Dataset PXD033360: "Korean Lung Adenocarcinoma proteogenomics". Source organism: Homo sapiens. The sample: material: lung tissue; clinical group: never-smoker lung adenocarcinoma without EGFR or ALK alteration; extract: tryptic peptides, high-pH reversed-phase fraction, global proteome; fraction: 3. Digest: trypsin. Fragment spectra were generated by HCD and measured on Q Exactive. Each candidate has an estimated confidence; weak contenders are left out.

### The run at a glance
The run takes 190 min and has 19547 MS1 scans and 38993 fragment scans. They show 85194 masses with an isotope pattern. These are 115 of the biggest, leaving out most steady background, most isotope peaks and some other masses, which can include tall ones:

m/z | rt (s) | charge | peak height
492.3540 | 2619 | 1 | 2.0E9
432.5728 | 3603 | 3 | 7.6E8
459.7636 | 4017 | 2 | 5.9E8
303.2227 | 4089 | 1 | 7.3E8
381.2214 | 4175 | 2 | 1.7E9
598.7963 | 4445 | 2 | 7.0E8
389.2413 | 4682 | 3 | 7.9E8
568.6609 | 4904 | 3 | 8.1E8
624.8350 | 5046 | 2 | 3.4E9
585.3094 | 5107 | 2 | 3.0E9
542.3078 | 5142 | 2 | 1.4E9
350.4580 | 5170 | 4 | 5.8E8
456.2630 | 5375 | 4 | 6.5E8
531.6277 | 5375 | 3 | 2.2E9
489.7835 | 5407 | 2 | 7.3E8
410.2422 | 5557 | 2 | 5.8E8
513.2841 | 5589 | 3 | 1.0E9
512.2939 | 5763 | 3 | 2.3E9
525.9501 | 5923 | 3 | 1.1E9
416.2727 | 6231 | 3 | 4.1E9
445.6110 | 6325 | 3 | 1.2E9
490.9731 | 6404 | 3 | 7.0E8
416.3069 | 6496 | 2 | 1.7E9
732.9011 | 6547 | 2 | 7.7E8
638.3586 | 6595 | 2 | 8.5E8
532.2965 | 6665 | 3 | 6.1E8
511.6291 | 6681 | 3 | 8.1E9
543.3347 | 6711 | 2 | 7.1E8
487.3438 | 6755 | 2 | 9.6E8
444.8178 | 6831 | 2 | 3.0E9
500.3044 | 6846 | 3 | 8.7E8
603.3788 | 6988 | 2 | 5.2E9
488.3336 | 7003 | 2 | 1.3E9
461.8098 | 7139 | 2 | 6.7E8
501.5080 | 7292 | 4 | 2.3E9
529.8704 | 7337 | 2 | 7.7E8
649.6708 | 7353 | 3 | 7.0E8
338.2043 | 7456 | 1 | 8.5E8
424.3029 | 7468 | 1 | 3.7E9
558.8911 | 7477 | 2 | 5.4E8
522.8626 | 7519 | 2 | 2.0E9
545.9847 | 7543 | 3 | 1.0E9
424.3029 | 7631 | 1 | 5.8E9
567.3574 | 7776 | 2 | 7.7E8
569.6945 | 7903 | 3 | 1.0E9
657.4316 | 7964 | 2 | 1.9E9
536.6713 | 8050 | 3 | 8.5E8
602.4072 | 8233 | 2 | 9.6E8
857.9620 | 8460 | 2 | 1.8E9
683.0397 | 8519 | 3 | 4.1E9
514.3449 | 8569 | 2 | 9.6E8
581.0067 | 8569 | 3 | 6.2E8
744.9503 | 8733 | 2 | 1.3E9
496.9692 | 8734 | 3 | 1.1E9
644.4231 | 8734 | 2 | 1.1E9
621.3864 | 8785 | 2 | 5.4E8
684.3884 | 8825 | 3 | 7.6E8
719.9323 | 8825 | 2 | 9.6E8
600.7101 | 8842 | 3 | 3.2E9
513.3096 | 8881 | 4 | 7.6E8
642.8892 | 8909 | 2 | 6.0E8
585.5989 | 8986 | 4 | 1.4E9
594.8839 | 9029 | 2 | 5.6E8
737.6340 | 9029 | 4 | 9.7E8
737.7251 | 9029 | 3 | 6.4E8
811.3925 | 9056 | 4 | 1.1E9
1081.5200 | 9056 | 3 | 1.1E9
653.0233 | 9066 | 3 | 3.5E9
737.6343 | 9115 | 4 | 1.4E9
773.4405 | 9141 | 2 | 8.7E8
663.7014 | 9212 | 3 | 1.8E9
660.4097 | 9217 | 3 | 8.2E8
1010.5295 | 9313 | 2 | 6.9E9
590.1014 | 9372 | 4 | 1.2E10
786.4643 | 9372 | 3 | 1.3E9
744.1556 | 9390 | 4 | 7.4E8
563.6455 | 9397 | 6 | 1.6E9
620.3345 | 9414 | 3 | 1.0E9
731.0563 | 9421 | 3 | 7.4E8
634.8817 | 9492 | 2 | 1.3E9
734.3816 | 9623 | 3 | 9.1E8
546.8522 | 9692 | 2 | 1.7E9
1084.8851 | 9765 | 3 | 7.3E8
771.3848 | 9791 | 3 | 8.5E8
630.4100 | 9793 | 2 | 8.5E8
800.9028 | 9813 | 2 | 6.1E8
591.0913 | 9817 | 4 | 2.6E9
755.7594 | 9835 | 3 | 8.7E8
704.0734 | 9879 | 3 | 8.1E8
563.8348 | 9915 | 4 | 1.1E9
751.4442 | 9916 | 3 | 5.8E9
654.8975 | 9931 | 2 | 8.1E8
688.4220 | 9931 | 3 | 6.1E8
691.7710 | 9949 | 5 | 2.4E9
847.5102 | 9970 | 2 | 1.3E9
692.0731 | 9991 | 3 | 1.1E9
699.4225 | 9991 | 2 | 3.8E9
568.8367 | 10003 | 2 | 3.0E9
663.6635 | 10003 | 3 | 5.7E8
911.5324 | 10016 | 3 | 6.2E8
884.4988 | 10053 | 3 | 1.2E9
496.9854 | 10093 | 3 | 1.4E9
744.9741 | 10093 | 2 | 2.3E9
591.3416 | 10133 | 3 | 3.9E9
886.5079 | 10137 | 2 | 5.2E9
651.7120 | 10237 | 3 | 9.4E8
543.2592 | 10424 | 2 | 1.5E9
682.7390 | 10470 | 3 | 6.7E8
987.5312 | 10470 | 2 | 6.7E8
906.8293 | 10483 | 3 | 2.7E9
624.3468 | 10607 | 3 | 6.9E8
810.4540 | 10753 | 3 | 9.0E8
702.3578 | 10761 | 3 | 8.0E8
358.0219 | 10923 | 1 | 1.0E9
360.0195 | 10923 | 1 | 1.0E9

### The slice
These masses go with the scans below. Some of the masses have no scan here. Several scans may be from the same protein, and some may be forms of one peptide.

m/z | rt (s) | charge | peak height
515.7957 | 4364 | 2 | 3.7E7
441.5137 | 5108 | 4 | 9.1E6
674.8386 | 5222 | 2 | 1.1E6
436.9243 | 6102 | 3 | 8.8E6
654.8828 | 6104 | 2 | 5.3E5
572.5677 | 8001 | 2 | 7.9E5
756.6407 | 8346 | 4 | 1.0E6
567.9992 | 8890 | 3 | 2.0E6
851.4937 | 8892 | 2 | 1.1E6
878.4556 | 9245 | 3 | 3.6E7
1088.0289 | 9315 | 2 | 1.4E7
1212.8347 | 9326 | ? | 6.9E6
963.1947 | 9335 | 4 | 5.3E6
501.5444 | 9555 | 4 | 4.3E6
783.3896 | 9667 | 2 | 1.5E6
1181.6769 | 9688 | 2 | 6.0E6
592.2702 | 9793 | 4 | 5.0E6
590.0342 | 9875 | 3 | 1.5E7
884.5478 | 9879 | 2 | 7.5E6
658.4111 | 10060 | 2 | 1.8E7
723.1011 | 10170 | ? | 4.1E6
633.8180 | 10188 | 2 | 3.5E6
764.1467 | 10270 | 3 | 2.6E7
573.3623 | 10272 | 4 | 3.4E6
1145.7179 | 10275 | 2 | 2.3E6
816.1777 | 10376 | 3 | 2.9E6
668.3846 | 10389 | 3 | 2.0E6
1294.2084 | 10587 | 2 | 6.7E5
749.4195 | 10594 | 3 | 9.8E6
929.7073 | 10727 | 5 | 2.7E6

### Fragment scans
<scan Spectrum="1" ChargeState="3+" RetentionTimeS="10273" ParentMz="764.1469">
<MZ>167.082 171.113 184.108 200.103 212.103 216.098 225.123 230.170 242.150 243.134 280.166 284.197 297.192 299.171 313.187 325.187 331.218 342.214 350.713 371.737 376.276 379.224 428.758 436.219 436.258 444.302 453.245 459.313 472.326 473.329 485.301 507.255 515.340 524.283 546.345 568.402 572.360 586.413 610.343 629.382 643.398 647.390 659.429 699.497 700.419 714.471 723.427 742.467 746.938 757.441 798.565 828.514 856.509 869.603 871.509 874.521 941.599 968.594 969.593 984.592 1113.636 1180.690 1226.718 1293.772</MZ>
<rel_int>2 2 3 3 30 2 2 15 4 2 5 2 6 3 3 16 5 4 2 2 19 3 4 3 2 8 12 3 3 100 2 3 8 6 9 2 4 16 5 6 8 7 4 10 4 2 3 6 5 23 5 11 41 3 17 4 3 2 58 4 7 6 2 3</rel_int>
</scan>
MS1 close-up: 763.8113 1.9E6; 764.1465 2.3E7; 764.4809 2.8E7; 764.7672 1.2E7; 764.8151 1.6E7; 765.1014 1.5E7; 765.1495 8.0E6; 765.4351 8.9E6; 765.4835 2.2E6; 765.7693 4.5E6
Assignments: 376.276 is y_1 +K(+229.16), 473.329 is y_2 +P, 586.413 is y_3 +L, 699.497 is y_4 +L, 798.565 is y_5 +V, 869.603 is y_6 +A, 331.218 is b_1 +(+229.16)-T, 444.302 is b_2 +I, 515.340 is b_3 +A, 643.398 is b_4 +Q, 700.419 is b_5 +G, 757.441 is b_6 +G, 856.509 is b_7 +V, 969.593 is b_8 +L, 1180.690 is b_10 +PN, 1293.772 is b_11 +I, 568.402 is y_3-H2O, 828.514 is a_7, 941.599 is a_8, 171.113 is AV internal, 184.108 is PN-CO internal, 200.103 is AQ internal, 212.103 is PN internal, 242.150 is IQ internal, 284.197 is AVL internal, 299.171 is QAV internal, 313.187 is IAQ internal, 325.187 is LPN internal, 453.245 is PNIQ internal, 524.283 is PNIQA internal, 230.170 is cleaved tag
First choice: (+229.16)-TIAQGGVLPNIQAVLLPK(+229.16)
Confidence: 99%

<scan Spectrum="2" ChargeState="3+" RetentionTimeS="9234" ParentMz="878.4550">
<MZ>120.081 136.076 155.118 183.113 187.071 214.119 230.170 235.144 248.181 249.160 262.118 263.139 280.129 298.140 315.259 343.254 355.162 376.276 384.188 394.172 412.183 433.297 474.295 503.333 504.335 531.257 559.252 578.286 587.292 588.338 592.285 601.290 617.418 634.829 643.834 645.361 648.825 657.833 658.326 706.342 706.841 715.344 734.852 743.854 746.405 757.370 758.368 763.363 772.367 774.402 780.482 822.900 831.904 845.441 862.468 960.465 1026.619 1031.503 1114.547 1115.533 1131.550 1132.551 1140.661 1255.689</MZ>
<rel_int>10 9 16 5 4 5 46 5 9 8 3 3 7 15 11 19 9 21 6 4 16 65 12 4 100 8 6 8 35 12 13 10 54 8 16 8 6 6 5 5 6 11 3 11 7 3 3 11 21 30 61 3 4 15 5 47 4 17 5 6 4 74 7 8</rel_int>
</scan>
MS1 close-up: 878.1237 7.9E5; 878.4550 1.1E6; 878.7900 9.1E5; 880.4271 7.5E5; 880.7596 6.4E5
Assignments: 376.276 is y_1 +K(+229.16), 433.297 is y_2 +G, 504.335 is y_3 +A, 617.418 is y_4 +I, 780.482 is y_5 +Y, 1026.619 is y_7 +FV, 1140.661 is y_9 +GG, 1255.689 is y_10 +D, 343.254 is b_1 +(+229.16)-I, 474.295 is b_2 +M, 588.338 is b_3 +N, 645.361 is b_4 +G, 774.402 is b_5 +E, 845.441 is b_6 +A, 960.465 is b_7 +D, 1031.503 is b_8 +A, 757.370 is b_5-NH3, 1114.547 is b_9-CH4SO, 315.259 is a_1, 746.405 is a_5, 187.071 is GE internal, 235.144 is VY-CO internal, 262.118 is GGF internal, 263.139 is VY internal, 120.081 is Imm-F, 136.076 is Imm-Y, 230.170 is cleaved tag
First choice: (+229.16)-IMNGEADAM(+15.99)SLDGGFVYIAGK(+229.16)
Confidence: 90%

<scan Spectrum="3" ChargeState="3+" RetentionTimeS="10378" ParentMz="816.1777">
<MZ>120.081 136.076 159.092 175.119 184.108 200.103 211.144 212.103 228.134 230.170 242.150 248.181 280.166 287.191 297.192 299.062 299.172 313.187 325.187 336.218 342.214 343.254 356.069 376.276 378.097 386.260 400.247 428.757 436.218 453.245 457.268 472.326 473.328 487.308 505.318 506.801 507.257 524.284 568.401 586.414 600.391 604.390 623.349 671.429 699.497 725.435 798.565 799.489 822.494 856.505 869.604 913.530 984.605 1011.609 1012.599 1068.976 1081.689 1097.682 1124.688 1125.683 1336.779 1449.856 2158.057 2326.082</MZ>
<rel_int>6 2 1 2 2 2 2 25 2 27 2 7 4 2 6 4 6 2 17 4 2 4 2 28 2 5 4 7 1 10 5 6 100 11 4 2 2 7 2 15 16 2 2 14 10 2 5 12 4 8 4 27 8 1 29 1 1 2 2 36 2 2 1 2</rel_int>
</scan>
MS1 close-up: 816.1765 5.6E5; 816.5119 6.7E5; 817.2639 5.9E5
Relative to scan 1, the neutral mass is about 156.09 Da heavier. Recurring here: scan 1's y_1, y_2, y_3, y_4, y_5 and y_6. Shifted by that mass: that scan's b_1 to 487.308 (b_3 here), b_2 to 600.391 (b_4 here), b_3 to 671.429 (b_5 here), b_4 to 799.489 (b_6 here), b_5 to 856.505 (b_7 here).
Assignments: 376.276 is y_1 +K(+229.16), 473.328 is y_2 +P, 586.414 is y_3 +L, 699.497 is y_4 +L, 798.565 is y_5 +V, 869.604 is y_6 +A, 287.191 is b_1 +(+229.16)-G, 386.260 is b_2 +V, 487.308 is b_3 +T, 600.391 is b_4 +I, 671.429 is b_5 +A, 799.489 is b_6 +Q, 856.505 is b_7 +G, 913.530 is b_8 +G, 1012.599 is b_9 +V, 1125.683 is b_10 +L, 1336.779 is b_12 +PN, 1449.856 is b_13 +I, 568.401 is y_3-H2O, 604.390 is y_9-NH3++, 984.605 is a_9, 1097.682 is a_10, 184.108 is PN-CO internal, 200.103 is AQ internal, 211.144 is LP internal, 212.103 is PN internal, 228.134 is NI internal, 242.150 is IQ internal, 299.172 is QAV internal, 313.187 is IAQ internal, 325.187 is LPN internal, 453.245 is PNIQ internal, 524.284 is PNIQA internal, 623.349 is PNIQAV internal, 230.170 is cleaved tag
First choice: (+229.16)-GVTIAQGGVLPNIQAVLLPK(+229.16)
Confidence: 99%

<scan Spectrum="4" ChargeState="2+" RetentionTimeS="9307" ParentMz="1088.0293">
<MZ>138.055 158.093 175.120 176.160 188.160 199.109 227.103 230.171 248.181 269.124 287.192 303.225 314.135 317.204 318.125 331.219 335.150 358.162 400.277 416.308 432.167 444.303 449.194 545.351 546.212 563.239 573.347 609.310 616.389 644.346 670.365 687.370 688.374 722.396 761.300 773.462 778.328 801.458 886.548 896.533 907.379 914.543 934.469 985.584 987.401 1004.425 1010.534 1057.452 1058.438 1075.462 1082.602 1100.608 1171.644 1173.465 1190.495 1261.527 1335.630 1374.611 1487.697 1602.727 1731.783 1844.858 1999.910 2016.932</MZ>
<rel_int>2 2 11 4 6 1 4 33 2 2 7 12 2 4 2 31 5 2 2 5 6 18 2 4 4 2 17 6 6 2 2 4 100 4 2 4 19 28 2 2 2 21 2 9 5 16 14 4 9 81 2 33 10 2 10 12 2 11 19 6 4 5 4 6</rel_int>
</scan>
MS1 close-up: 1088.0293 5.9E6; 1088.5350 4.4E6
Assignments: 175.120 is y_1 +R, 335.150 is y_2 +C(+57.02), 449.194 is y_3 +N, 563.239 is y_4 +N, 778.328 is y_6 +SQ, 907.379 is y_7 +E, 1004.425 is y_8 +P, 1075.462 is y_9 +A, 1190.495 is y_10 +D, 1261.527 is y_11 +A, 1374.611 is y_12 +L, 1487.697 is y_13 +I, 1602.727 is y_14 +D, 1844.858 is y_16 +LE, 331.219 is b_1 +(+229.16)-T, 444.303 is b_2 +L, 573.347 is b_3 +E, 688.374 is b_4 +D, 801.458 is b_5 +I, 914.543 is b_6 +L, 985.584 is b_7 +A, 1100.608 is b_8 +D, 1171.644 is b_9 +A, 158.093 is y_1-NH3, 318.125 is y_2-NH3, 432.167 is y_3-NH3, 546.212 is y_4-NH3, 761.300 is y_6-NH3, 987.401 is y_8-NH3, 1057.452 is y_9-H2O, 1058.438 is y_9-NH3, 1173.465 is y_10-NH3, 670.365 is b_4-H2O, 896.533 is b_6-H2O, 1082.602 is b_8-H2O, 303.225 is a_1, 416.308 is a_2, 545.351 is a_3, 773.462 is a_5, 886.548 is a_6, 199.109 is PE-CO internal, 227.103 is PE internal, 314.135 is PES internal, 358.162 is LED internal, 230.171 is cleaved tag
First choice: (+229.16)-TLEDILADAPESQNNC(+57.02)R
Confidence: 99%

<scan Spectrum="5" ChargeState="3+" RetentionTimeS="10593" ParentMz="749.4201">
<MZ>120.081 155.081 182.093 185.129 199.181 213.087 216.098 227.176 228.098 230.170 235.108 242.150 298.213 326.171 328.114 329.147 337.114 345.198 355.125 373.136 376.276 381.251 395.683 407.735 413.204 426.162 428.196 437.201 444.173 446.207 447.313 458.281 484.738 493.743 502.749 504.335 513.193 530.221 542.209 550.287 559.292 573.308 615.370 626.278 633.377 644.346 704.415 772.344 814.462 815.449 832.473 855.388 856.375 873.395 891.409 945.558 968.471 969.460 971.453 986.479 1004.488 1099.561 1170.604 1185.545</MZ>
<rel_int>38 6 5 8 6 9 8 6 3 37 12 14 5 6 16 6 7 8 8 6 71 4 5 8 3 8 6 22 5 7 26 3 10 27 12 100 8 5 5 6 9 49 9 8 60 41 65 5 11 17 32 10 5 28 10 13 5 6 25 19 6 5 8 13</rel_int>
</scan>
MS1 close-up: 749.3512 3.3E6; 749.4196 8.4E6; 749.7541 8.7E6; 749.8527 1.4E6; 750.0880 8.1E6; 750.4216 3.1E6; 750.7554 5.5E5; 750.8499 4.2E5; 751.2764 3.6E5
Assignments: 376.276 is y_1 +K(+229.16), 447.313 is y_2 +A, 504.335 is y_3 +G, 633.377 is y_4 +E, 704.415 is y_5 +A, 832.473 is y_6 +Q, 945.558 is y_7 +L, 216.098 is b_2 +QS, 891.409 is b_9, 1004.488 is b_10 +L, 615.370 is y_4-H2O, 814.462 is y_6-H2O, 815.449 is y_6-NH3, 407.735 is y_6-H2O++, 373.136 is b_4-NH3, 444.173 is b_5-NH3, 530.221 is b_6-H2O, 772.344 is b_8-H2O, 873.395 is b_9-H2O, 986.479 is b_10-H2O, 1099.561 is b_11-H2O, 1170.604 is b_12-H2O, 185.129 is LA internal, 199.181 is LL-CO internal, 227.176 is LL internal, 242.150 is LQ internal, 298.213 is LLA internal, 329.147 is QAE internal, 230.170 is cleaved tag
First choice: QSSSASLETLLALLQAEGAK(+229.16)
Confidence: 99%

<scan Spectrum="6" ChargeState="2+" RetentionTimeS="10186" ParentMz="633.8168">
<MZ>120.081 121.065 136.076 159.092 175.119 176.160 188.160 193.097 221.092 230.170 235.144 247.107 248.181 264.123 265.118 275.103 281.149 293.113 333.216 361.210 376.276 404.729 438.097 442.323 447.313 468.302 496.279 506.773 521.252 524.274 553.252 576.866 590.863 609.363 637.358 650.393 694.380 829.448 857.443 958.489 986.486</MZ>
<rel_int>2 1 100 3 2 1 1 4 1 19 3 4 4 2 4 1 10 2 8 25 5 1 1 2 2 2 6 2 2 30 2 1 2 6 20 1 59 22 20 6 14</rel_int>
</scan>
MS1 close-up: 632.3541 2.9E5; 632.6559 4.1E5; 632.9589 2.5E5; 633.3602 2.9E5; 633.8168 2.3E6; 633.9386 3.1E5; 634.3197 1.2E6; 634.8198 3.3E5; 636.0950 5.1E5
Assignments: 281.149 is y_2 +YV, 361.210 is b_1 +(+229.16)-M, 524.274 is b_2 +Y, 637.358 is b_3 +L, 694.380 is b_4 +G, 857.443 is b_5 +Y, 986.486 is b_6 +E, 333.216 is a_1, 496.279 is a_2, 609.363 is a_3, 829.448 is a_5, 958.489 is a_6, 193.097 is GY-CO internal, 221.092 is GY internal, 265.118 is YE-CO internal, 275.103 is YE-H2O internal, 293.113 is YE internal, 136.076 is Imm-Y, 230.170 is cleaved tag
First choice: (+229.16)-MYLGYEYV
Confidence: 98%

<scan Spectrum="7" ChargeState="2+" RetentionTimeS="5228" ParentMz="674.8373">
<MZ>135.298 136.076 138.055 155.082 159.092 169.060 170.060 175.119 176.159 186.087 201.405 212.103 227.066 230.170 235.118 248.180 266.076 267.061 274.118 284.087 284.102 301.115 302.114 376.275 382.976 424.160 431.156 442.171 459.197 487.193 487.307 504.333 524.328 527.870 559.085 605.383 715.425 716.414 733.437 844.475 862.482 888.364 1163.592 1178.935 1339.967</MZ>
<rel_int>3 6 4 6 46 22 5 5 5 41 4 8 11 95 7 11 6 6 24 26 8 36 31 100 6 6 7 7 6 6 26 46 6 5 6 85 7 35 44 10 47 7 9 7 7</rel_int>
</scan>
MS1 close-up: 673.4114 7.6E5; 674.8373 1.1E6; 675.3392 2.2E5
Assignments: 376.275 is y_1 +K(+229.16), 504.333 is y_2 +Q, 605.383 is y_3 +T, 733.437 is y_4 +Q, 862.482 is y_5 +E, 1163.592 is y_7 +DW, 186.087 is b_2 +GQ, 301.115 is b_3 +D, 487.193 is b_4 +W, 487.307 is y_2-NH3, 715.425 is y_4-H2O, 716.414 is y_4-NH3, 844.475 is y_5-H2O, 169.060 is b_2-NH3, 284.087 is b_3-NH3, 459.197 is a_4, 274.118 is DW-CO internal, 302.114 is DW internal, 431.156 is DWE internal, 159.092 is Imm-W, 230.170 is cleaved tag
First choice: GQDWEQTQK(+229.16)
Confidence: 99%

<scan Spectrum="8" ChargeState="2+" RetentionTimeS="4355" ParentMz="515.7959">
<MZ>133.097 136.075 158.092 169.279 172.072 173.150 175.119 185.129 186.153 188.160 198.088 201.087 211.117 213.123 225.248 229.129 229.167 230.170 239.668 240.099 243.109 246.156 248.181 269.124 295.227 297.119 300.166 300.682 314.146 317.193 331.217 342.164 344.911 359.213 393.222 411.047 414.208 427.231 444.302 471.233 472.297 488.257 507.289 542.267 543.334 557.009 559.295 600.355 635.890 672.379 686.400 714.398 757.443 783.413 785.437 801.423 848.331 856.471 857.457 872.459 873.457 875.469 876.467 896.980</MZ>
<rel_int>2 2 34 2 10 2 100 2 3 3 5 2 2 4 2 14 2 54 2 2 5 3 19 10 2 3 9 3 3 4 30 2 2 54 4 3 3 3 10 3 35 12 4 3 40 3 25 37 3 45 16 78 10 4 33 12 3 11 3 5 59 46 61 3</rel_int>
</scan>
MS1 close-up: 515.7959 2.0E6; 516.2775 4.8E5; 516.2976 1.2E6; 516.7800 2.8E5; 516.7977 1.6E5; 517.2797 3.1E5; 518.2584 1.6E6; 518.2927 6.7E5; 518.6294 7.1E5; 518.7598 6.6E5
Assignments: 175.119 is y_1 +R, 246.156 is y_2 +A, 317.193 is y_3 +A, 488.257 is y_5 +GN, 559.295 is y_6 +A, 672.379 is y_7 +L, 359.213 is b_1 +(+229.16)-E, 472.297 is b_2 +L, 543.334 is b_3 +A, 600.355 is b_4 +G, 714.398 is b_5 +N, 785.437 is b_6 +A, 856.471 is b_7 +A, 158.092 is y_1-NH3, 229.129 is y_2-NH3, 300.166 is y_3-NH3, 414.208 is y_4-NH3, 471.233 is y_5-NH3, 542.267 is y_6-NH3, 331.217 is a_1, 444.302 is a_2, 686.400 is a_5, 757.443 is a_6, 172.072 is GN internal, 185.129 is LA internal, 243.109 is AGN internal, 314.146 is AGNA internal, 230.170 is cleaved tag
First choice: (+229.16)-ELAGNAAR
Confidence: 99%

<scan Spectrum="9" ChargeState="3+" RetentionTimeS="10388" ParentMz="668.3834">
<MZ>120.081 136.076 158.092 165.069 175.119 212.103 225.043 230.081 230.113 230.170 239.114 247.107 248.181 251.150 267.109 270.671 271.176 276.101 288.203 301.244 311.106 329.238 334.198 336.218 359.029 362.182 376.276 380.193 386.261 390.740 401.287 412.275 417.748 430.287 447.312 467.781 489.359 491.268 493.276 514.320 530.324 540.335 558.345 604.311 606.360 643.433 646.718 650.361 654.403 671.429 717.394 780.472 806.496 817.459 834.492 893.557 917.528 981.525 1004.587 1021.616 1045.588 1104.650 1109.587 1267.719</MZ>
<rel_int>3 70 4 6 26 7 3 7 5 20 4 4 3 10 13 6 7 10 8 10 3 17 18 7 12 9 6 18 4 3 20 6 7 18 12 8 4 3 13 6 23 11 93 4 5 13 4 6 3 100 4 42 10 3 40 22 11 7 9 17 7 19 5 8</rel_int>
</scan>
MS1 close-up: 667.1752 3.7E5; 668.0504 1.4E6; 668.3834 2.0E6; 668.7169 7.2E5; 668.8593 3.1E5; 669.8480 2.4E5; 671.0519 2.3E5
Assignments: 175.119 is y_1 +R, 288.203 is y_2 +I, 401.287 is y_3 +I, 530.324 is y_4 +E, 334.198 is y_5++ +H, 780.472 is y_6 +L, 390.740 is y_6++, 893.557 is y_7 +L, 1021.616 is y_8 +Q, 329.238 is b_1 +(+229.16)-V, 430.287 is b_2 +T, 558.345 is b_3 +Q, 671.429 is b_4 +L, 834.492 is b_5 +Y, 981.525 is b_6 +M(+15.99), 1109.587 is b_7 +Q, 158.092 is y_1-NH3, 271.176 is y_2-NH3, 650.361 is y_5-NH3, 1004.587 is y_8-NH3, 1104.650 is y_9-CH4SO, 1267.719 is y_10-CH4SO, 412.275 is b_2-H2O, 540.335 is b_3-H2O, 654.403 is b_4-NH3, 817.459 is b_5-NH3, 917.528 is b_6-CH4SO, 1045.588 is b_7-CH4SO, 301.244 is a_1, 643.433 is a_4, 806.496 is a_5, 646.718 is precursor-CH4SO+++, 212.103 is TQ-H2O internal, 230.113 is TQ internal, 239.114 is HE-CO internal, 251.150 is LH internal, 267.109 is HE internal, 276.101 is M(+15.99)Q internal, 311.106 is YM(+15.99) internal, 362.182 is LHE-H2O internal, 380.193 is LHE internal, 493.276 is LLHE internal, 136.076 is Imm-Y, 230.170 is cleaved tag
First choice: (+229.16)-VTQLYM(+15.99)QLLHEIIR isolated at M+1
Confidence: 99%

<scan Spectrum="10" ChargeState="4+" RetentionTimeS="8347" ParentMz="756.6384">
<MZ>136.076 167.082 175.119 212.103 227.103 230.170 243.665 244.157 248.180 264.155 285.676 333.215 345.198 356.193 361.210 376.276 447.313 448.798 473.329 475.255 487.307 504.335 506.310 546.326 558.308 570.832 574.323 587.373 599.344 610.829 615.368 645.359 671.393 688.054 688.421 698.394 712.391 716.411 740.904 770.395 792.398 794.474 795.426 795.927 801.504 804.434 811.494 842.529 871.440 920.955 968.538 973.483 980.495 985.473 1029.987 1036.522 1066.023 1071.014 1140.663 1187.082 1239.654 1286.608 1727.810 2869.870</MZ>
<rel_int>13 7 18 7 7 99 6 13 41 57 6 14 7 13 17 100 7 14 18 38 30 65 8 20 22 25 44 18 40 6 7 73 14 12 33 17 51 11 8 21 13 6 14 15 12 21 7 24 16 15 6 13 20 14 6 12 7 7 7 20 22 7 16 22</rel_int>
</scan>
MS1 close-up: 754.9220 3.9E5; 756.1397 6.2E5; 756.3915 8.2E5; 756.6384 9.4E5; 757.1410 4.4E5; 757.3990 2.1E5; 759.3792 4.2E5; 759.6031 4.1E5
Assignments: 376.276 is y_1 +K(+229.16), 504.335 is y_2 +Q, 361.210 is b_1 +(+229.16)-M, 475.255 is b_2 +N, 574.323 is b_3 +V, 645.359 is b_4 +A, 973.483 is b_7 +PAC(+57.02), 792.398 is b_12++, 920.955 is b_14++ +WA, 985.473 is b_15++ +E, 487.307 is y_2-NH3, 244.157 is y_2-NH3++, 587.373 is y_3-H2O, 688.421 is y_4-CH4SO, 801.504 is y_5-CH4SO, 333.215 is a_1, 546.326 is a_3, 230.170 is cleaved tag
First choice: (+229.16)-MNVAPAC(+57.02)LPERDWAESTLM(+15.99)TQK(+229.16) isolated at M+1
Confidence: 90%

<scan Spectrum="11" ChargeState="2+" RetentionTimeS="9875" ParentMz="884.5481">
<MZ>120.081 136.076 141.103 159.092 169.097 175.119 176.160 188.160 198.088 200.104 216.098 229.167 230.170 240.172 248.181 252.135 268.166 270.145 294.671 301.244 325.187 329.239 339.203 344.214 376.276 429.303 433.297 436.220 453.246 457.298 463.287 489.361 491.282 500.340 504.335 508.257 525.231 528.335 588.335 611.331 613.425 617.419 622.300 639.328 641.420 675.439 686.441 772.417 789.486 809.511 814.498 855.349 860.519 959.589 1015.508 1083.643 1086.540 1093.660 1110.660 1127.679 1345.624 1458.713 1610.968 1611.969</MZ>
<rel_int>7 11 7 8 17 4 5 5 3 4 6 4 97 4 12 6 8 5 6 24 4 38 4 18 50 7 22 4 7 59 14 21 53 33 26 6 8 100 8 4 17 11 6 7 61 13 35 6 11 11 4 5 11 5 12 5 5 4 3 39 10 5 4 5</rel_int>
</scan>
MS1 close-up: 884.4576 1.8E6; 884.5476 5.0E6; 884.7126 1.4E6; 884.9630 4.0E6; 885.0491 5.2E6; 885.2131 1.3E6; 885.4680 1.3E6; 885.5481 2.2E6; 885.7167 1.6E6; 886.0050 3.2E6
Assignments: 376.276 is y_1 +K(+229.16), 489.361 is y_2 +I, 675.439 is y_3 +W, 789.486 is y_4 +N, 860.519 is y_5 +A, 959.589 is y_6 +V, 1127.679 is y_8 +PA, 329.239 is b_1 +(+229.16)-V, 457.298 is b_2 +Q, 528.335 is b_3 +A, 641.420 is b_4 +I, 809.511 is b_6 +PA, 1093.660 is b_9 +VAN, 1110.660 is y_8-NH3, 301.244 is a_1, 429.303 is a_2, 500.340 is a_3, 613.425 is a_4, 141.103 is PA-CO internal, 169.097 is PA internal, 200.104 is QA internal, 268.166 is PAV internal, 339.203 is PAVA internal, 453.246 is PAVAN internal, 639.328 is PAVANW internal, 159.092 is Imm-W, 230.170 is cleaved tag
First choice: (+229.16)-VQAIPAVANWIK(+229.16)
Confidence: 99%

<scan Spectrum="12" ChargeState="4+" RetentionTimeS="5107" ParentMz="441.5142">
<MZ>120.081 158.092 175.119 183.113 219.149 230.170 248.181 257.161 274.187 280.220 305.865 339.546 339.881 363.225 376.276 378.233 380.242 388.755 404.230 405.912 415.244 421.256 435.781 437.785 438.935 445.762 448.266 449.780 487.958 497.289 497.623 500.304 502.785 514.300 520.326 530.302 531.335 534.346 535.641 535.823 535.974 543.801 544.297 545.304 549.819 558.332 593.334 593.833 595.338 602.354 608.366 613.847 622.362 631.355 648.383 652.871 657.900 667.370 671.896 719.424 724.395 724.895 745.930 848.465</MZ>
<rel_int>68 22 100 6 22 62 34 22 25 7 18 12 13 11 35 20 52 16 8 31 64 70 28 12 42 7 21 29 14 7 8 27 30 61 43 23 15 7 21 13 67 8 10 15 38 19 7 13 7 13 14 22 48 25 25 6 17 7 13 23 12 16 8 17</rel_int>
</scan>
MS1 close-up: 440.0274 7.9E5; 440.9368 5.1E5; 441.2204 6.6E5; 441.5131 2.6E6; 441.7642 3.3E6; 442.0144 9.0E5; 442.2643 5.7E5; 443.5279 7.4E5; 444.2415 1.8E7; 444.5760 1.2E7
Assignments: 175.119 is y_1 +R, 274.187 is y_2 +V, 421.256 is y_3 +F, 520.326 is y_4 +V, 648.383 is y_5 +Q, 719.424 is y_6 +A, 848.465 is y_7 +E, 502.785 is y_8++ +R, 380.242 is b_3++ +(+229.16)-K(+229.16)GD, 305.865 is b_4+++ +R, 558.332 is b_6++ +EA, 622.362 is b_7++ +Q, 415.244 is b_7+++, 671.896 is b_8++ +V, 448.266 is b_8+++, 497.289 is b_9+++ +F, 158.092 is y_1-NH3, 257.161 is y_2-NH3, 404.230 is y_3-NH3, 631.355 is y_5-NH3, 449.780 is b_4-NH3++, 514.300 is b_5-NH3++, 549.819 is b_6-NH3++, 613.847 is b_7-NH3++, 120.081 is Imm-F, 230.170 is cleaved tag, 497.623 is b_9+++ 13C
First choice: (+229.16)-K(+229.16)GDREAQVFVR
Confidence: 99%

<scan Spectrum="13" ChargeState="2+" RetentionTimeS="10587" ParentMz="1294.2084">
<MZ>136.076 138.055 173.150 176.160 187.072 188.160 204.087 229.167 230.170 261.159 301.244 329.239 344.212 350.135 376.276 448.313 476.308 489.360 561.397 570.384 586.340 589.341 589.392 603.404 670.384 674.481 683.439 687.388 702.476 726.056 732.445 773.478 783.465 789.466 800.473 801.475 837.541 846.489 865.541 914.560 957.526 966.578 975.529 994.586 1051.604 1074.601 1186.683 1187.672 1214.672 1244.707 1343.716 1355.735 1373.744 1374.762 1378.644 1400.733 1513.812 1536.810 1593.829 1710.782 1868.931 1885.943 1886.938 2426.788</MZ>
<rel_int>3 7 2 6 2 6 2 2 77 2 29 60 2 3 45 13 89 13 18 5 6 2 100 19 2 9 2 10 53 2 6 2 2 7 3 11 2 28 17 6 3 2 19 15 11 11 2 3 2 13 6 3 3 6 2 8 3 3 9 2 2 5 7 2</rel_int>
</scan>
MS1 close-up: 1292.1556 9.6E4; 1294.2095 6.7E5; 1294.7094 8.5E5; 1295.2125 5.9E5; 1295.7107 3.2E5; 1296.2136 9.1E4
Assignments: 376.276 is y_1 +K(+229.16), 489.360 is y_2 +I, 603.404 is y_3 +N, 732.445 is y_4 +E, 789.466 is y_5 +G, 846.489 is y_6 +G, 975.529 is y_7 +E, 1074.601 is y_8 +V, 1244.707 is y_10 +GL, 1373.744 is y_11 +E, 1536.810 is y_12 +Y, 1593.829 is y_13 +G, 1885.943 is y_15 +YE, 329.239 is b_1 +(+229.16)-V, 476.308 is b_2 +F, 589.392 is b_3 +L, 702.476 is b_4 +I, 865.541 is b_5 +Y, 994.586 is b_6 +E, 1051.604 is b_7 +G, 1214.672 is b_8 +Y, 1343.716 is b_9 +E, 1400.733 is b_10 +G, 1513.812 is b_11 +L, 957.526 is y_7-H2O, 1355.735 is y_11-H2O, 301.244 is a_1, 448.313 is a_2, 561.397 is a_3, 674.481 is a_4, 837.541 is a_5, 187.072 is EG internal, 261.159 is FL internal, 350.135 is YEG internal, 136.076 is Imm-Y, 230.170 is cleaved tag, 1886.938 is y_15 13C
First choice: (+229.16)-VFLIYEGYEGLVEGGENIK(+229.16)
Confidence: 99%

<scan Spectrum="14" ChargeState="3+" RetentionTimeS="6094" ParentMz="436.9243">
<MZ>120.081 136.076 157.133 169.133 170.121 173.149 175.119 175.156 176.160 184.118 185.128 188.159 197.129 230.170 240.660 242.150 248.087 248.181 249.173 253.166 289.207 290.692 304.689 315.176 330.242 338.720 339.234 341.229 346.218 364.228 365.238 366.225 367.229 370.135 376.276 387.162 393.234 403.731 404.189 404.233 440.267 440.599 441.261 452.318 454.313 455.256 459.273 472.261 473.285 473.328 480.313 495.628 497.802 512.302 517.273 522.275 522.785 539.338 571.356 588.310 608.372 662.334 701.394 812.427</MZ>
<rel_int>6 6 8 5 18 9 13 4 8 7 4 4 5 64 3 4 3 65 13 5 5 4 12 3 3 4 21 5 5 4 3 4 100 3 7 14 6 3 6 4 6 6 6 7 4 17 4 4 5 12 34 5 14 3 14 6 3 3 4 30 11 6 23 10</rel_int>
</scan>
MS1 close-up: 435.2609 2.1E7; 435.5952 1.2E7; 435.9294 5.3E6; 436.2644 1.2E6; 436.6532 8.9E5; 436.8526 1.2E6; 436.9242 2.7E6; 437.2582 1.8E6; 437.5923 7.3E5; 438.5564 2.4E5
Assignments: 248.087 is y_2 +ND, 404.189 is y_3 +R, 517.273 is y_4 +I, 588.310 is y_5 +A, 701.394 is y_6 +L, 367.229 is b_1 +(+229.16)-H, 184.118 is b_1++, 480.313 is b_2 +L, 240.660 is b_2++, 608.372 is b_3 +Q, 304.689 is b_3++, 387.162 is y_3-NH3, 812.427 is y_7-NH3, 339.234 is a_1, 452.318 is a_2, 157.133 is LA-CO internal, 185.128 is LA internal, 242.150 is LQ internal, 341.229 is AIR internal, 454.313 is LAIR internal, 230.170 is cleaved tag
First choice: (+229.16)-HLQLAIRND
Confidence: 99%

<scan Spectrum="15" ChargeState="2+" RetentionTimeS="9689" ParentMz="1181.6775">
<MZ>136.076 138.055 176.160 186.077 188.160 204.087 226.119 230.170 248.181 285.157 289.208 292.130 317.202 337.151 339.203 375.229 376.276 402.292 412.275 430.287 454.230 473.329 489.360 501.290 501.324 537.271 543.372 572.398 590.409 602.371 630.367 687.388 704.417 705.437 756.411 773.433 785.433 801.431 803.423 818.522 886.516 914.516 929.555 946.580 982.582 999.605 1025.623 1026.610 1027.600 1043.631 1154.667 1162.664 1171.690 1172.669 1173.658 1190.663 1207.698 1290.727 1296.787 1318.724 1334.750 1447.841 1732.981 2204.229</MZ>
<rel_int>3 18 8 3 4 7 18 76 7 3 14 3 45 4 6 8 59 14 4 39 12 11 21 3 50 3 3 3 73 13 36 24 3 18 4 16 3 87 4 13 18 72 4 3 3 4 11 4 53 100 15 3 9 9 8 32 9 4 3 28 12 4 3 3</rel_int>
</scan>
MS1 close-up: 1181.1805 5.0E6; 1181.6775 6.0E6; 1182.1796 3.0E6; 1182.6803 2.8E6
Assignments: 376.276 is y_1 +K(+229.16), 489.360 is y_2 +L, 590.409 is y_3 +T, 705.437 is y_4 +D, 818.522 is y_5 +L, 946.580 is y_6 +Q, 1043.631 is y_7 +P, 1171.690 is y_8 +Q, 1334.750 is y_9 +Y, 1447.841 is y_10 +L, 317.202 is b_1 +(+229.16)-S, 430.287 is b_2 +L, 501.324 is b_3 +A, 630.367 is b_4 +E, 687.388 is b_5 +G, 801.431 is b_6 +N, 914.516 is b_7 +L, 1027.600 is b_8 +L, 1190.663 is b_9 +Y, 1318.724 is b_10 +Q, 572.398 is y_3-H2O, 929.555 is y_6-NH3, 1025.623 is y_7-H2O, 1026.610 is y_7-NH3, 1154.667 is y_8-NH3, 412.275 is b_2-H2O, 289.208 is a_1, 402.292 is a_2, 473.329 is a_3, 602.371 is a_4, 773.433 is a_6, 886.516 is a_7, 999.605 is a_8, 1162.664 is a_9, 1290.727 is a_10, 1172.669 is precursor-NH3++, 226.119 is QP internal, 285.157 is GNL internal, 292.130 is YQ internal, 339.203 is PQL internal, 454.230 is PQLD internal, 136.076 is Imm-Y, 230.170 is cleaved tag
First choice: (+229.16)-SLAEGNLLYQPQLDTLK(+229.16) isolated at M+1
Confidence: 99%

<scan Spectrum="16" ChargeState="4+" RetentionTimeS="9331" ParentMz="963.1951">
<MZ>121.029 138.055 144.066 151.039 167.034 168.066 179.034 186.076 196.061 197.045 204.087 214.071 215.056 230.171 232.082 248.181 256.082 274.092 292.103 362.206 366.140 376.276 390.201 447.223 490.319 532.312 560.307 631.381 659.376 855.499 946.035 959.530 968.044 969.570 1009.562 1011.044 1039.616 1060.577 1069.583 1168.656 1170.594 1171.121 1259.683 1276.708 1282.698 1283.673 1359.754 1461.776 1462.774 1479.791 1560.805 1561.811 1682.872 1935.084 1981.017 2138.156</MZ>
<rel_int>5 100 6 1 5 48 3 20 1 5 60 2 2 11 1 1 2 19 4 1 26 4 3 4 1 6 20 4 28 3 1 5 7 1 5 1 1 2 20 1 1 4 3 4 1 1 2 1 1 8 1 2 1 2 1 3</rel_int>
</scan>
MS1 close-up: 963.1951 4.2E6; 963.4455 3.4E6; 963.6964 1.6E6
Assignments: 376.276 is y_1 +K(+229.16), 490.319 is y_2 +N, 1276.708 is y_9, 390.201 is b_1 +(+229.16)-C(+57.02), 447.223 is b_2 +G, 560.307 is b_3 +L, 659.376 is b_4 +V, 855.499 is b_6 +PV, 1039.616 is b_8 +LA, 1168.656 is b_9 +E, 1282.698 is b_10 +N, 1259.683 is y_9-NH3, 362.206 is a_1, 532.312 is a_3, 631.381 is a_4, 138.055 is ox HexNAc fragment, 144.066 is ox HexNAc fragment, 168.066 is ox HexNAc-2H2O, 186.076 is ox HexNAc-H2O, 204.087 is ox HexNAc, 274.092 is ox NeuAc-H2O, 292.103 is ox NeuAc, 366.140 is ox HexHexNAc, 968.044 is Y0++, 1069.583 is Y1++, 1171.121 is Y2++, 1935.084 is Y0, 2138.156 is Y1, 230.171 is cleaved tag
First choice: (+229.16)-C(+57.02)GLVPVLAENYN(+1913.68)K(+229.16) isolated at M+1
Confidence: 90%

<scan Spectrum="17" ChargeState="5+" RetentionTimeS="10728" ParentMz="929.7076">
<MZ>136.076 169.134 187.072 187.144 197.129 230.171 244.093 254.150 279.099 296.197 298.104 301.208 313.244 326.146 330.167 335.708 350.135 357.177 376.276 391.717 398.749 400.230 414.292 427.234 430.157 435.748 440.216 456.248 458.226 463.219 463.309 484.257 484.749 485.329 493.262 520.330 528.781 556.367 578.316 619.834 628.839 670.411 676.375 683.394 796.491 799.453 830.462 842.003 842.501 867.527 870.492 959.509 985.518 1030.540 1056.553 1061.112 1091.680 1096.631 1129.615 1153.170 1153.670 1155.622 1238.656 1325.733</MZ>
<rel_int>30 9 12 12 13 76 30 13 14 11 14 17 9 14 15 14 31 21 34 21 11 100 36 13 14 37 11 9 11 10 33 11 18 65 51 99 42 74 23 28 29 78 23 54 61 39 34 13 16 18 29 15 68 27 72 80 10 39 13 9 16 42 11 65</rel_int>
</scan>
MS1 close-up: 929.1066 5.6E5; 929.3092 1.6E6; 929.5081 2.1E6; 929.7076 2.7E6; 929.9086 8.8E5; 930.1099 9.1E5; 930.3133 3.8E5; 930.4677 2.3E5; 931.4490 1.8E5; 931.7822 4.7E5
Assignments: 376.276 is y_1 +K(+229.16), 463.309 is y_2 +S, 520.330 is y_3 +G, 683.394 is y_4 +Y, 830.462 is y_5 +F, 959.509 is y_6 +E, 1030.540 is y_7 +A, 1129.615 is y_8 +V, 1325.733 is y_10 +PV, 842.003 is y_11++ +K(+229.16), 1061.112 is y_15++, 1096.631 is y_16++ +A, 1153.170 is y_17++ +L, 301.208 is b_1 +(+229.16)-A, 414.292 is b_2 +I, 485.329 is b_3 +A, 556.367 is b_4 +A, 670.411 is b_5 +N, 799.453 is b_6 +E, 870.492 is b_7 +A, 985.518 is b_8 +D, 1056.553 is b_9 +A, 1155.622 is b_10 +V, 1238.656 is b_11-H2O, 842.501 is a_7, 169.134 is PV-CO internal, 187.072 is AD internal, 197.129 is PV internal, 244.093 is NE internal, 279.099 is YD internal, 296.197 is PVV internal, 326.146 is PNN internal, 330.167 is TLD internal, 350.135 is YDA internal, 357.177 is ADAV internal, 430.157 is NEAD internal, 463.219 is DAYL internal, 796.491 is PNNLK(+229.16) internal, 136.076 is Imm-Y, 230.171 is cleaved tag, 1153.670 is y_17++ 13C
First choice: (+229.16)-AIAANEADAVTLDAGLVYDAYLAPNNLK(+229.16)PVVAEFYGSK(+229.16) isolated at M+3
Confidence: 99%

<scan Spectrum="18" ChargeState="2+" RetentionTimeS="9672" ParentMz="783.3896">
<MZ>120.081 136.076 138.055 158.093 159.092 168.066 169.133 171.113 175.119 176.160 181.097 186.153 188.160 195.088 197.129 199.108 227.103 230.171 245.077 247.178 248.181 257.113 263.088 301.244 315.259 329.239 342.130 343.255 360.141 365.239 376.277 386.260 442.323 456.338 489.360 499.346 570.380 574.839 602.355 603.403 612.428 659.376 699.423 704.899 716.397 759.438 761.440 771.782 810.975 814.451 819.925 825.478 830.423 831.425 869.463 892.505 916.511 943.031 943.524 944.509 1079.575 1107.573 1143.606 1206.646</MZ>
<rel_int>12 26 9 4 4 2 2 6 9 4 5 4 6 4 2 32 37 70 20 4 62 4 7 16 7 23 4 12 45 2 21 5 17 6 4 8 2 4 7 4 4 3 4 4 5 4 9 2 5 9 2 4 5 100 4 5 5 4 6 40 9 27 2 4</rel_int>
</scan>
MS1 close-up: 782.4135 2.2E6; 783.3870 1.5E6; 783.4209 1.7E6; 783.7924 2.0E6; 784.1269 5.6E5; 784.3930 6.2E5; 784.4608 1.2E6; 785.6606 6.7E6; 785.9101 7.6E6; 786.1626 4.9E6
Assignments: 263.088 is y_2 +ED, 360.141 is y_3 +P, 329.239 is b_1 +(+229.16)-V, 442.323 is b_2 +L, 602.355 is b_3 +C(+57.02), 659.376 is b_4 +G, 716.397 is b_5 +G, 831.425 is b_6 +D, 944.509 is b_7 +I, 1107.573 is b_8 +Y, 1206.646 is b_9 +V, 245.077 is y_2-H2O, 342.130 is y_3-H2O, 301.244 is a_1, 916.511 is a_7, 1079.575 is a_8, 169.133 is VP-CO internal, 197.129 is VP internal, 199.108 is PE-CO internal, 227.103 is PE internal, 136.076 is Imm-Y, 230.171 is cleaved tag
First choice: (+229.16)-VLC(+57.02)GGDIYVPED
Confidence: 99%

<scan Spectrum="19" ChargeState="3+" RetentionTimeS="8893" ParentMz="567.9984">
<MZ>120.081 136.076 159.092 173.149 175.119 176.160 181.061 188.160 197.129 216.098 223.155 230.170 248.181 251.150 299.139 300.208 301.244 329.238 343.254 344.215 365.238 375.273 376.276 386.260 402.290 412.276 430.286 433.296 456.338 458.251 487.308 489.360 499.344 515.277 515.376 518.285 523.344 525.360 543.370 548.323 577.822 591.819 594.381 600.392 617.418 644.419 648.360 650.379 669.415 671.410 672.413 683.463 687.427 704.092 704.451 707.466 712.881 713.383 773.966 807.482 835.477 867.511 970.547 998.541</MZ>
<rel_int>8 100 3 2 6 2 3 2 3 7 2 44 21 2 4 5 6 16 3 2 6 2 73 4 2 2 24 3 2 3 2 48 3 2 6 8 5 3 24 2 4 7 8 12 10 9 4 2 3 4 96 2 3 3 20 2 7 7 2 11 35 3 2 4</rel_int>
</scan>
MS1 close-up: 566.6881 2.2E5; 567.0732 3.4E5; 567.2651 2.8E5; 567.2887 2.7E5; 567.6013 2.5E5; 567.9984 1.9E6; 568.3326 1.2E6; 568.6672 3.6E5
Assignments: 376.276 is y_1 +K(+229.16), 489.360 is y_2 +L, 617.418 is y_3 +Q, 704.451 is y_4 +S, 867.511 is y_5 +Y, 329.238 is b_1 +(+229.16)-V, 430.286 is b_2 +T, 543.370 is b_3 +I, 672.413 is b_4 +E, 835.477 is b_5 +Y, 998.541 is b_6 +Y, 600.392 is y_3-NH3, 687.427 is y_4-NH3, 344.215 is y_4-NH3++, 412.276 is b_2-H2O, 525.360 is b_3-H2O, 301.244 is a_1, 402.290 is a_2, 515.376 is a_3, 644.419 is a_4, 807.482 is a_5, 970.547 is a_6, 216.098 is SQ internal, 136.076 is Imm-Y, 230.170 is cleaved tag
First choice: (+229.16)-VTIEYYSQLK(+229.16)
Confidence: 99%

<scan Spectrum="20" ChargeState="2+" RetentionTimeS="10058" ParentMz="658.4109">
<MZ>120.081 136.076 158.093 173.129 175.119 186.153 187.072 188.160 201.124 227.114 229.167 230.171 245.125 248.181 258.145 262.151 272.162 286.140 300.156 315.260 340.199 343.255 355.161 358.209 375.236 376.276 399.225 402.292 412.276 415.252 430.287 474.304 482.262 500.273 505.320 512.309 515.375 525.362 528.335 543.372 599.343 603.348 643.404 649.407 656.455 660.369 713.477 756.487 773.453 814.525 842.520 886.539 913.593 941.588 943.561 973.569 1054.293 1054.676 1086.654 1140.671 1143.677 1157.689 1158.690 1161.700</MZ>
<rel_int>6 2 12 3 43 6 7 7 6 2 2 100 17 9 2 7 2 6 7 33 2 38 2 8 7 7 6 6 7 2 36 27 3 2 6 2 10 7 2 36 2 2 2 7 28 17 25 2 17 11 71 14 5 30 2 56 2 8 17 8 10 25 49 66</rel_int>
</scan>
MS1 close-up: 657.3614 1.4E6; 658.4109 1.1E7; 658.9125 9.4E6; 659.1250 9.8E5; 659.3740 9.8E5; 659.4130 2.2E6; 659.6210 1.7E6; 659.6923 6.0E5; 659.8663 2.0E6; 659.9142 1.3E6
Assignments: 175.119 is y_1 +R, 262.151 is y_2 +S, 375.236 is y_3 +L, 474.304 is y_4 +V, 603.348 is y_5 +E, 660.369 is y_6 +G, 773.453 is y_7 +I, 886.539 is y_8 +I, 973.569 is y_9 +S, 343.255 is b_1 +(+229.16)-L, 430.287 is b_2 +S, 543.372 is b_3 +I, 656.455 is b_4 +I, 713.477 is b_5 +G, 842.520 is b_6 +E, 941.588 is b_7 +V, 1054.676 is b_8 +L, 158.093 is y_1-NH3, 245.125 is y_2-NH3, 358.209 is y_3-NH3, 412.276 is b_2-H2O, 525.362 is b_3-H2O, 315.260 is a_1, 402.292 is a_2, 515.375 is a_3, 814.525 is a_6, 913.593 is a_7, 649.407 is precursor-H2O++, 173.129 is SI-CO internal, 187.072 is GE internal, 201.124 is SI internal, 286.140 is GEV internal, 300.156 is IGE internal, 399.225 is IGEV internal, 230.171 is cleaved tag
First choice: (+229.16)-LSIIGEVLSR
Confidence: 99%

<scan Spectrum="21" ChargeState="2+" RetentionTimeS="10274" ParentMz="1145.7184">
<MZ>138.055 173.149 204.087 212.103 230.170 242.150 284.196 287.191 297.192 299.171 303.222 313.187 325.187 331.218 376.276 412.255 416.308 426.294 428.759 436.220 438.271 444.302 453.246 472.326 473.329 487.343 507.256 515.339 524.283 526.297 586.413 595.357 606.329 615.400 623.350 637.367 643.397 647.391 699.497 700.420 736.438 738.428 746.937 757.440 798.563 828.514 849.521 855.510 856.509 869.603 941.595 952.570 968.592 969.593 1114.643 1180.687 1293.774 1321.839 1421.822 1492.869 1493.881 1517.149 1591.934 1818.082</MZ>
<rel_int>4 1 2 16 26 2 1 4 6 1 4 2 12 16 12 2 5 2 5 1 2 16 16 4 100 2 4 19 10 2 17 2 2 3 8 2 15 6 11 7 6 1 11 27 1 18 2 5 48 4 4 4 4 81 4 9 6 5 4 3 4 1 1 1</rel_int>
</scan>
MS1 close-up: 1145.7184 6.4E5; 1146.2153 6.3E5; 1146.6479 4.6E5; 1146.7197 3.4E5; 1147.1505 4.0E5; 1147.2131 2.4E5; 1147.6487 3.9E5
The same neutral mass as scan 1, at another charge and at about the same time. Recurring here: that scan's b_10, b_11, y_1, y_2, y_3, y_4, y_5 and y_6.
Assignments: 376.276 is y_1 +K(+229.16), 473.329 is y_2 +P, 586.413 is y_3 +L, 699.497 is y_4 +L, 798.563 is y_5 +V, 869.603 is y_6 +A, 1321.839 is y_10, 331.218 is b_1 +(+229.16)-T, 444.302 is b_2 +I, 515.339 is b_3 +A, 643.397 is b_4 +Q, 700.420 is b_5 +G, 757.440 is b_6 +G, 856.509 is b_7 +V, 969.593 is b_8 +L, 1180.687 is b_10 +PN, 1293.774 is b_11 +I, 1421.822 is b_12 +Q, 1492.869 is b_13 +A, 1591.934 is b_14 +V, 426.294 is b_2-H2O, 952.570 is b_8-NH3, 303.222 is a_1, 416.308 is a_2, 487.343 is a_3, 615.400 is a_4, 828.514 is a_7, 941.595 is a_8, 212.103 is PN internal, 242.150 is IQ internal, 284.196 is AVL internal, 299.171 is QAV internal, 313.187 is IAQ internal, 325.187 is LPN internal, 412.255 is IQAV internal, 438.271 is LPNI internal, 453.246 is PNIQ internal, 524.283 is PNIQA internal, 623.350 is PNIQAV internal, 230.170 is cleaved tag, 1493.881 is b_13 13C
First choice: (+229.16)-TIAQGGVLPNIQAVLLPK(+229.16)
Confidence: 99%

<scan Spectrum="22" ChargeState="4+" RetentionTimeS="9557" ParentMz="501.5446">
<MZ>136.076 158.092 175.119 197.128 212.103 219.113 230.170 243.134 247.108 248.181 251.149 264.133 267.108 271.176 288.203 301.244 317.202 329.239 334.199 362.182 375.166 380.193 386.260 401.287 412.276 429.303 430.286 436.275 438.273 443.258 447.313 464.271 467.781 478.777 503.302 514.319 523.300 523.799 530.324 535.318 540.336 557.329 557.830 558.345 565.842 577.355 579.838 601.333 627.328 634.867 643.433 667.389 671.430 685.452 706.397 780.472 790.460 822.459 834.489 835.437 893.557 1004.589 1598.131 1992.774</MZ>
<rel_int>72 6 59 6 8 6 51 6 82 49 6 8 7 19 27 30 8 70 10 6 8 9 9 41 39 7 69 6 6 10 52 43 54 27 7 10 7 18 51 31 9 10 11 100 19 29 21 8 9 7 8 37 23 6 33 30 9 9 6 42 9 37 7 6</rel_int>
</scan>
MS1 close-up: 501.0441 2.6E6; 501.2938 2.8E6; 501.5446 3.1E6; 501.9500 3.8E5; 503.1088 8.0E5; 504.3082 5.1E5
Assignments: 175.119 is y_1 +R, 288.203 is y_2 +I, 401.287 is y_3 +I, 530.324 is y_4 +E, 667.389 is y_5 +H, 334.199 is y_5++, 780.472 is y_6 +L, 893.557 is y_7 +L, 329.239 is b_1 +(+229.16)-V, 430.286 is b_2 +T, 558.345 is b_3 +Q, 671.430 is b_4 +L, 834.489 is b_5 +Y, 158.092 is y_1-NH3, 271.176 is y_2-NH3, 438.273 is y_7-H2O++, 1004.589 is y_8-NH3, 412.276 is b_2-H2O, 540.336 is b_3-H2O, 301.244 is a_1, 643.433 is a_4, 243.134 is EI internal, 251.149 is LH internal, 267.108 is HE internal, 362.182 is LHE-H2O internal, 380.193 is LHE internal, 136.076 is Imm-Y, 230.170 is cleaved tag
First choice: (+229.16)-VTQLYM(+15.99)QLLHEIIR isolated at M+1
Confidence: 90%

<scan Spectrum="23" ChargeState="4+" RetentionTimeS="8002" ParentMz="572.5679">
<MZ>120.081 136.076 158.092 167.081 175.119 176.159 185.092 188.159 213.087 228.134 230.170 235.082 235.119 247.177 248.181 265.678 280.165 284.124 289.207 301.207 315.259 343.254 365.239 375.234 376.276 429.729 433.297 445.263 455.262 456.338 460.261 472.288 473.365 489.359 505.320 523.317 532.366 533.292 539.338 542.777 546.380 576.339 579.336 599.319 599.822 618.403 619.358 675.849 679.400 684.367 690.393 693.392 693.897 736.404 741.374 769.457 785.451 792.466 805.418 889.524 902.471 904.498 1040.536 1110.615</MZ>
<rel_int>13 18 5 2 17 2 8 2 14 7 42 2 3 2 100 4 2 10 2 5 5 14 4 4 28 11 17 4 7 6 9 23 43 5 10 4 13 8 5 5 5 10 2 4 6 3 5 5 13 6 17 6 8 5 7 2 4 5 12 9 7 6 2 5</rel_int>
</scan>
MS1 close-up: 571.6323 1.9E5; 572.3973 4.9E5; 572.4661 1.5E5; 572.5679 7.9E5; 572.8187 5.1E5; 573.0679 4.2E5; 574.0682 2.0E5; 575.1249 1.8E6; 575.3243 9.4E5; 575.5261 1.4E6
Assignments: -
First choice: unidentified

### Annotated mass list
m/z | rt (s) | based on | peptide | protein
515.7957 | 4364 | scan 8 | (+229.16)-ELAGNAAR | H2AX (or a close relative)
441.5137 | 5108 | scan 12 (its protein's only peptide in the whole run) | (+229.16)-K(+229.16)GDREAQVFVR | UNC13D (rests on one peptide)
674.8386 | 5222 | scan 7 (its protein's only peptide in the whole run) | GQDWEQTQK(+229.16) | NIT1 (rests on one peptide)
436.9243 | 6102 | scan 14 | (+229.16)-HLQLAIRND | H2AX (or a close relative)
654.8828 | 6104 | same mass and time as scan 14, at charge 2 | (+229.16)-HLQLAIRND | H2AX (or a close relative)
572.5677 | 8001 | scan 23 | no label | -
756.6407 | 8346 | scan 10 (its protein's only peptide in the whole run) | (+229.16)-MNVAPAC(+57.02)LPERDWAESTLM(+15.99)TQK(+229.16) isolated at M+1 | F10 (rests on one peptide)
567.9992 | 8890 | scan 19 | (+229.16)-VTIEYYSQLK(+229.16) | ALDH9A1
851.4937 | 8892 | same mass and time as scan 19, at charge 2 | (+229.16)-VTIEYYSQLK(+229.16) | ALDH9A1
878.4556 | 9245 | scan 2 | (+229.16)-IMNGEADAM(+15.99)SLDGGFVYIAGK(+229.16) | TF
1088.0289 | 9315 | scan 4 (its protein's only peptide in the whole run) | (+229.16)-TLEDILADAPESQNNC(+57.02)R | STING1 (rests on one peptide)
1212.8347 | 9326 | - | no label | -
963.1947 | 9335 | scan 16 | (+229.16)-C(+57.02)GLVPVLAENYN(+1913.68)K(+229.16) isolated at M+1 | TF
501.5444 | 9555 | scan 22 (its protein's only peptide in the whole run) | (+229.16)-VTQLYM(+15.99)QLLHEIIR isolated at M+1 | ANGPTL2 (or a close relative) (rests on one peptide)
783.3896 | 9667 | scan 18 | (+229.16)-VLC(+57.02)GGDIYVPED | ALDH9A1
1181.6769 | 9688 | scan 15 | (+229.16)-SLAEGNLLYQPQLDTLK(+229.16) isolated at M+1 | VPS37B
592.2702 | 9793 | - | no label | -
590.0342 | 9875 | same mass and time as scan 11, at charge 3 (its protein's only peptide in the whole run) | (+229.16)-VQAIPAVANWIK(+229.16) | HPGDS (rests on one peptide)
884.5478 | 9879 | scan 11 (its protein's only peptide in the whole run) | (+229.16)-VQAIPAVANWIK(+229.16) | HPGDS (rests on one peptide)
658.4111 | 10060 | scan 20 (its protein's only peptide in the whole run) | (+229.16)-LSIIGEVLSR | MFN1 (rests on one peptide)
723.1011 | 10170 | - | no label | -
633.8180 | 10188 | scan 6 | (+229.16)-MYLGYEYV | TF
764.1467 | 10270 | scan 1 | (+229.16)-TIAQGGVLPNIQAVLLPK(+229.16) | H2AX (or a close relative)
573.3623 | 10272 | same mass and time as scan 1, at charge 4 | (+229.16)-TIAQGGVLPNIQAVLLPK(+229.16) | H2AX (or a close relative)
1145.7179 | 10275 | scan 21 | (+229.16)-TIAQGGVLPNIQAVLLPK(+229.16) | H2AX (or a close relative)
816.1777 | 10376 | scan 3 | (+229.16)-GVTIAQGGVLPNIQAVLLPK(+229.16) | H2AX (or a close relative)
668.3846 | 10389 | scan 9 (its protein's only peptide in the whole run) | (+229.16)-VTQLYM(+15.99)QLLHEIIR isolated at M+1 | ANGPTL2 (or a close relative) (rests on one peptide)
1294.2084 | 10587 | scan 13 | (+229.16)-VFLIYEGYEGLVEGGENIK(+229.16) | PFKL
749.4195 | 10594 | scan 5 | QSSSASLETLLALLQAEGAK(+229.16) | VPS37B
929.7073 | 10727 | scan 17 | (+229.16)-AIAANEADAVTLDAGLVYDAYLAPNNLK(+229.16)PVVAEFYGSK(+229.16) isolated at M+3 | TF

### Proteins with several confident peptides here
- Scans 1, 3, 8, 14 and 21: 4 peptides of Histone H2AX (H2AX, P16104). These scans cover residues 65-72, 83-91 and 100-119 of its 143 residues. Each could also come from a close relative.
- Scans 2, 6, 16 and 17: 4 peptides of Serotransferrin (TF, P02787). These scans cover residues 70-107, 332-339 and 400-433 of its 698 residues.
- Scans 5 and 15: 2 peptides of Vacuolar protein sorting-associated protein 37B (VPS37B, Q9H9H4). These scans cover residues 54-70 and 97-116 of its 285 residues.
- Scans 18 and 19: 2 peptides of 4-trimethylaminobutyraldehyde dehydrogenase (ALDH9A1, P49189). These scans cover residues 353-364 and 472-481 of its 494 residues.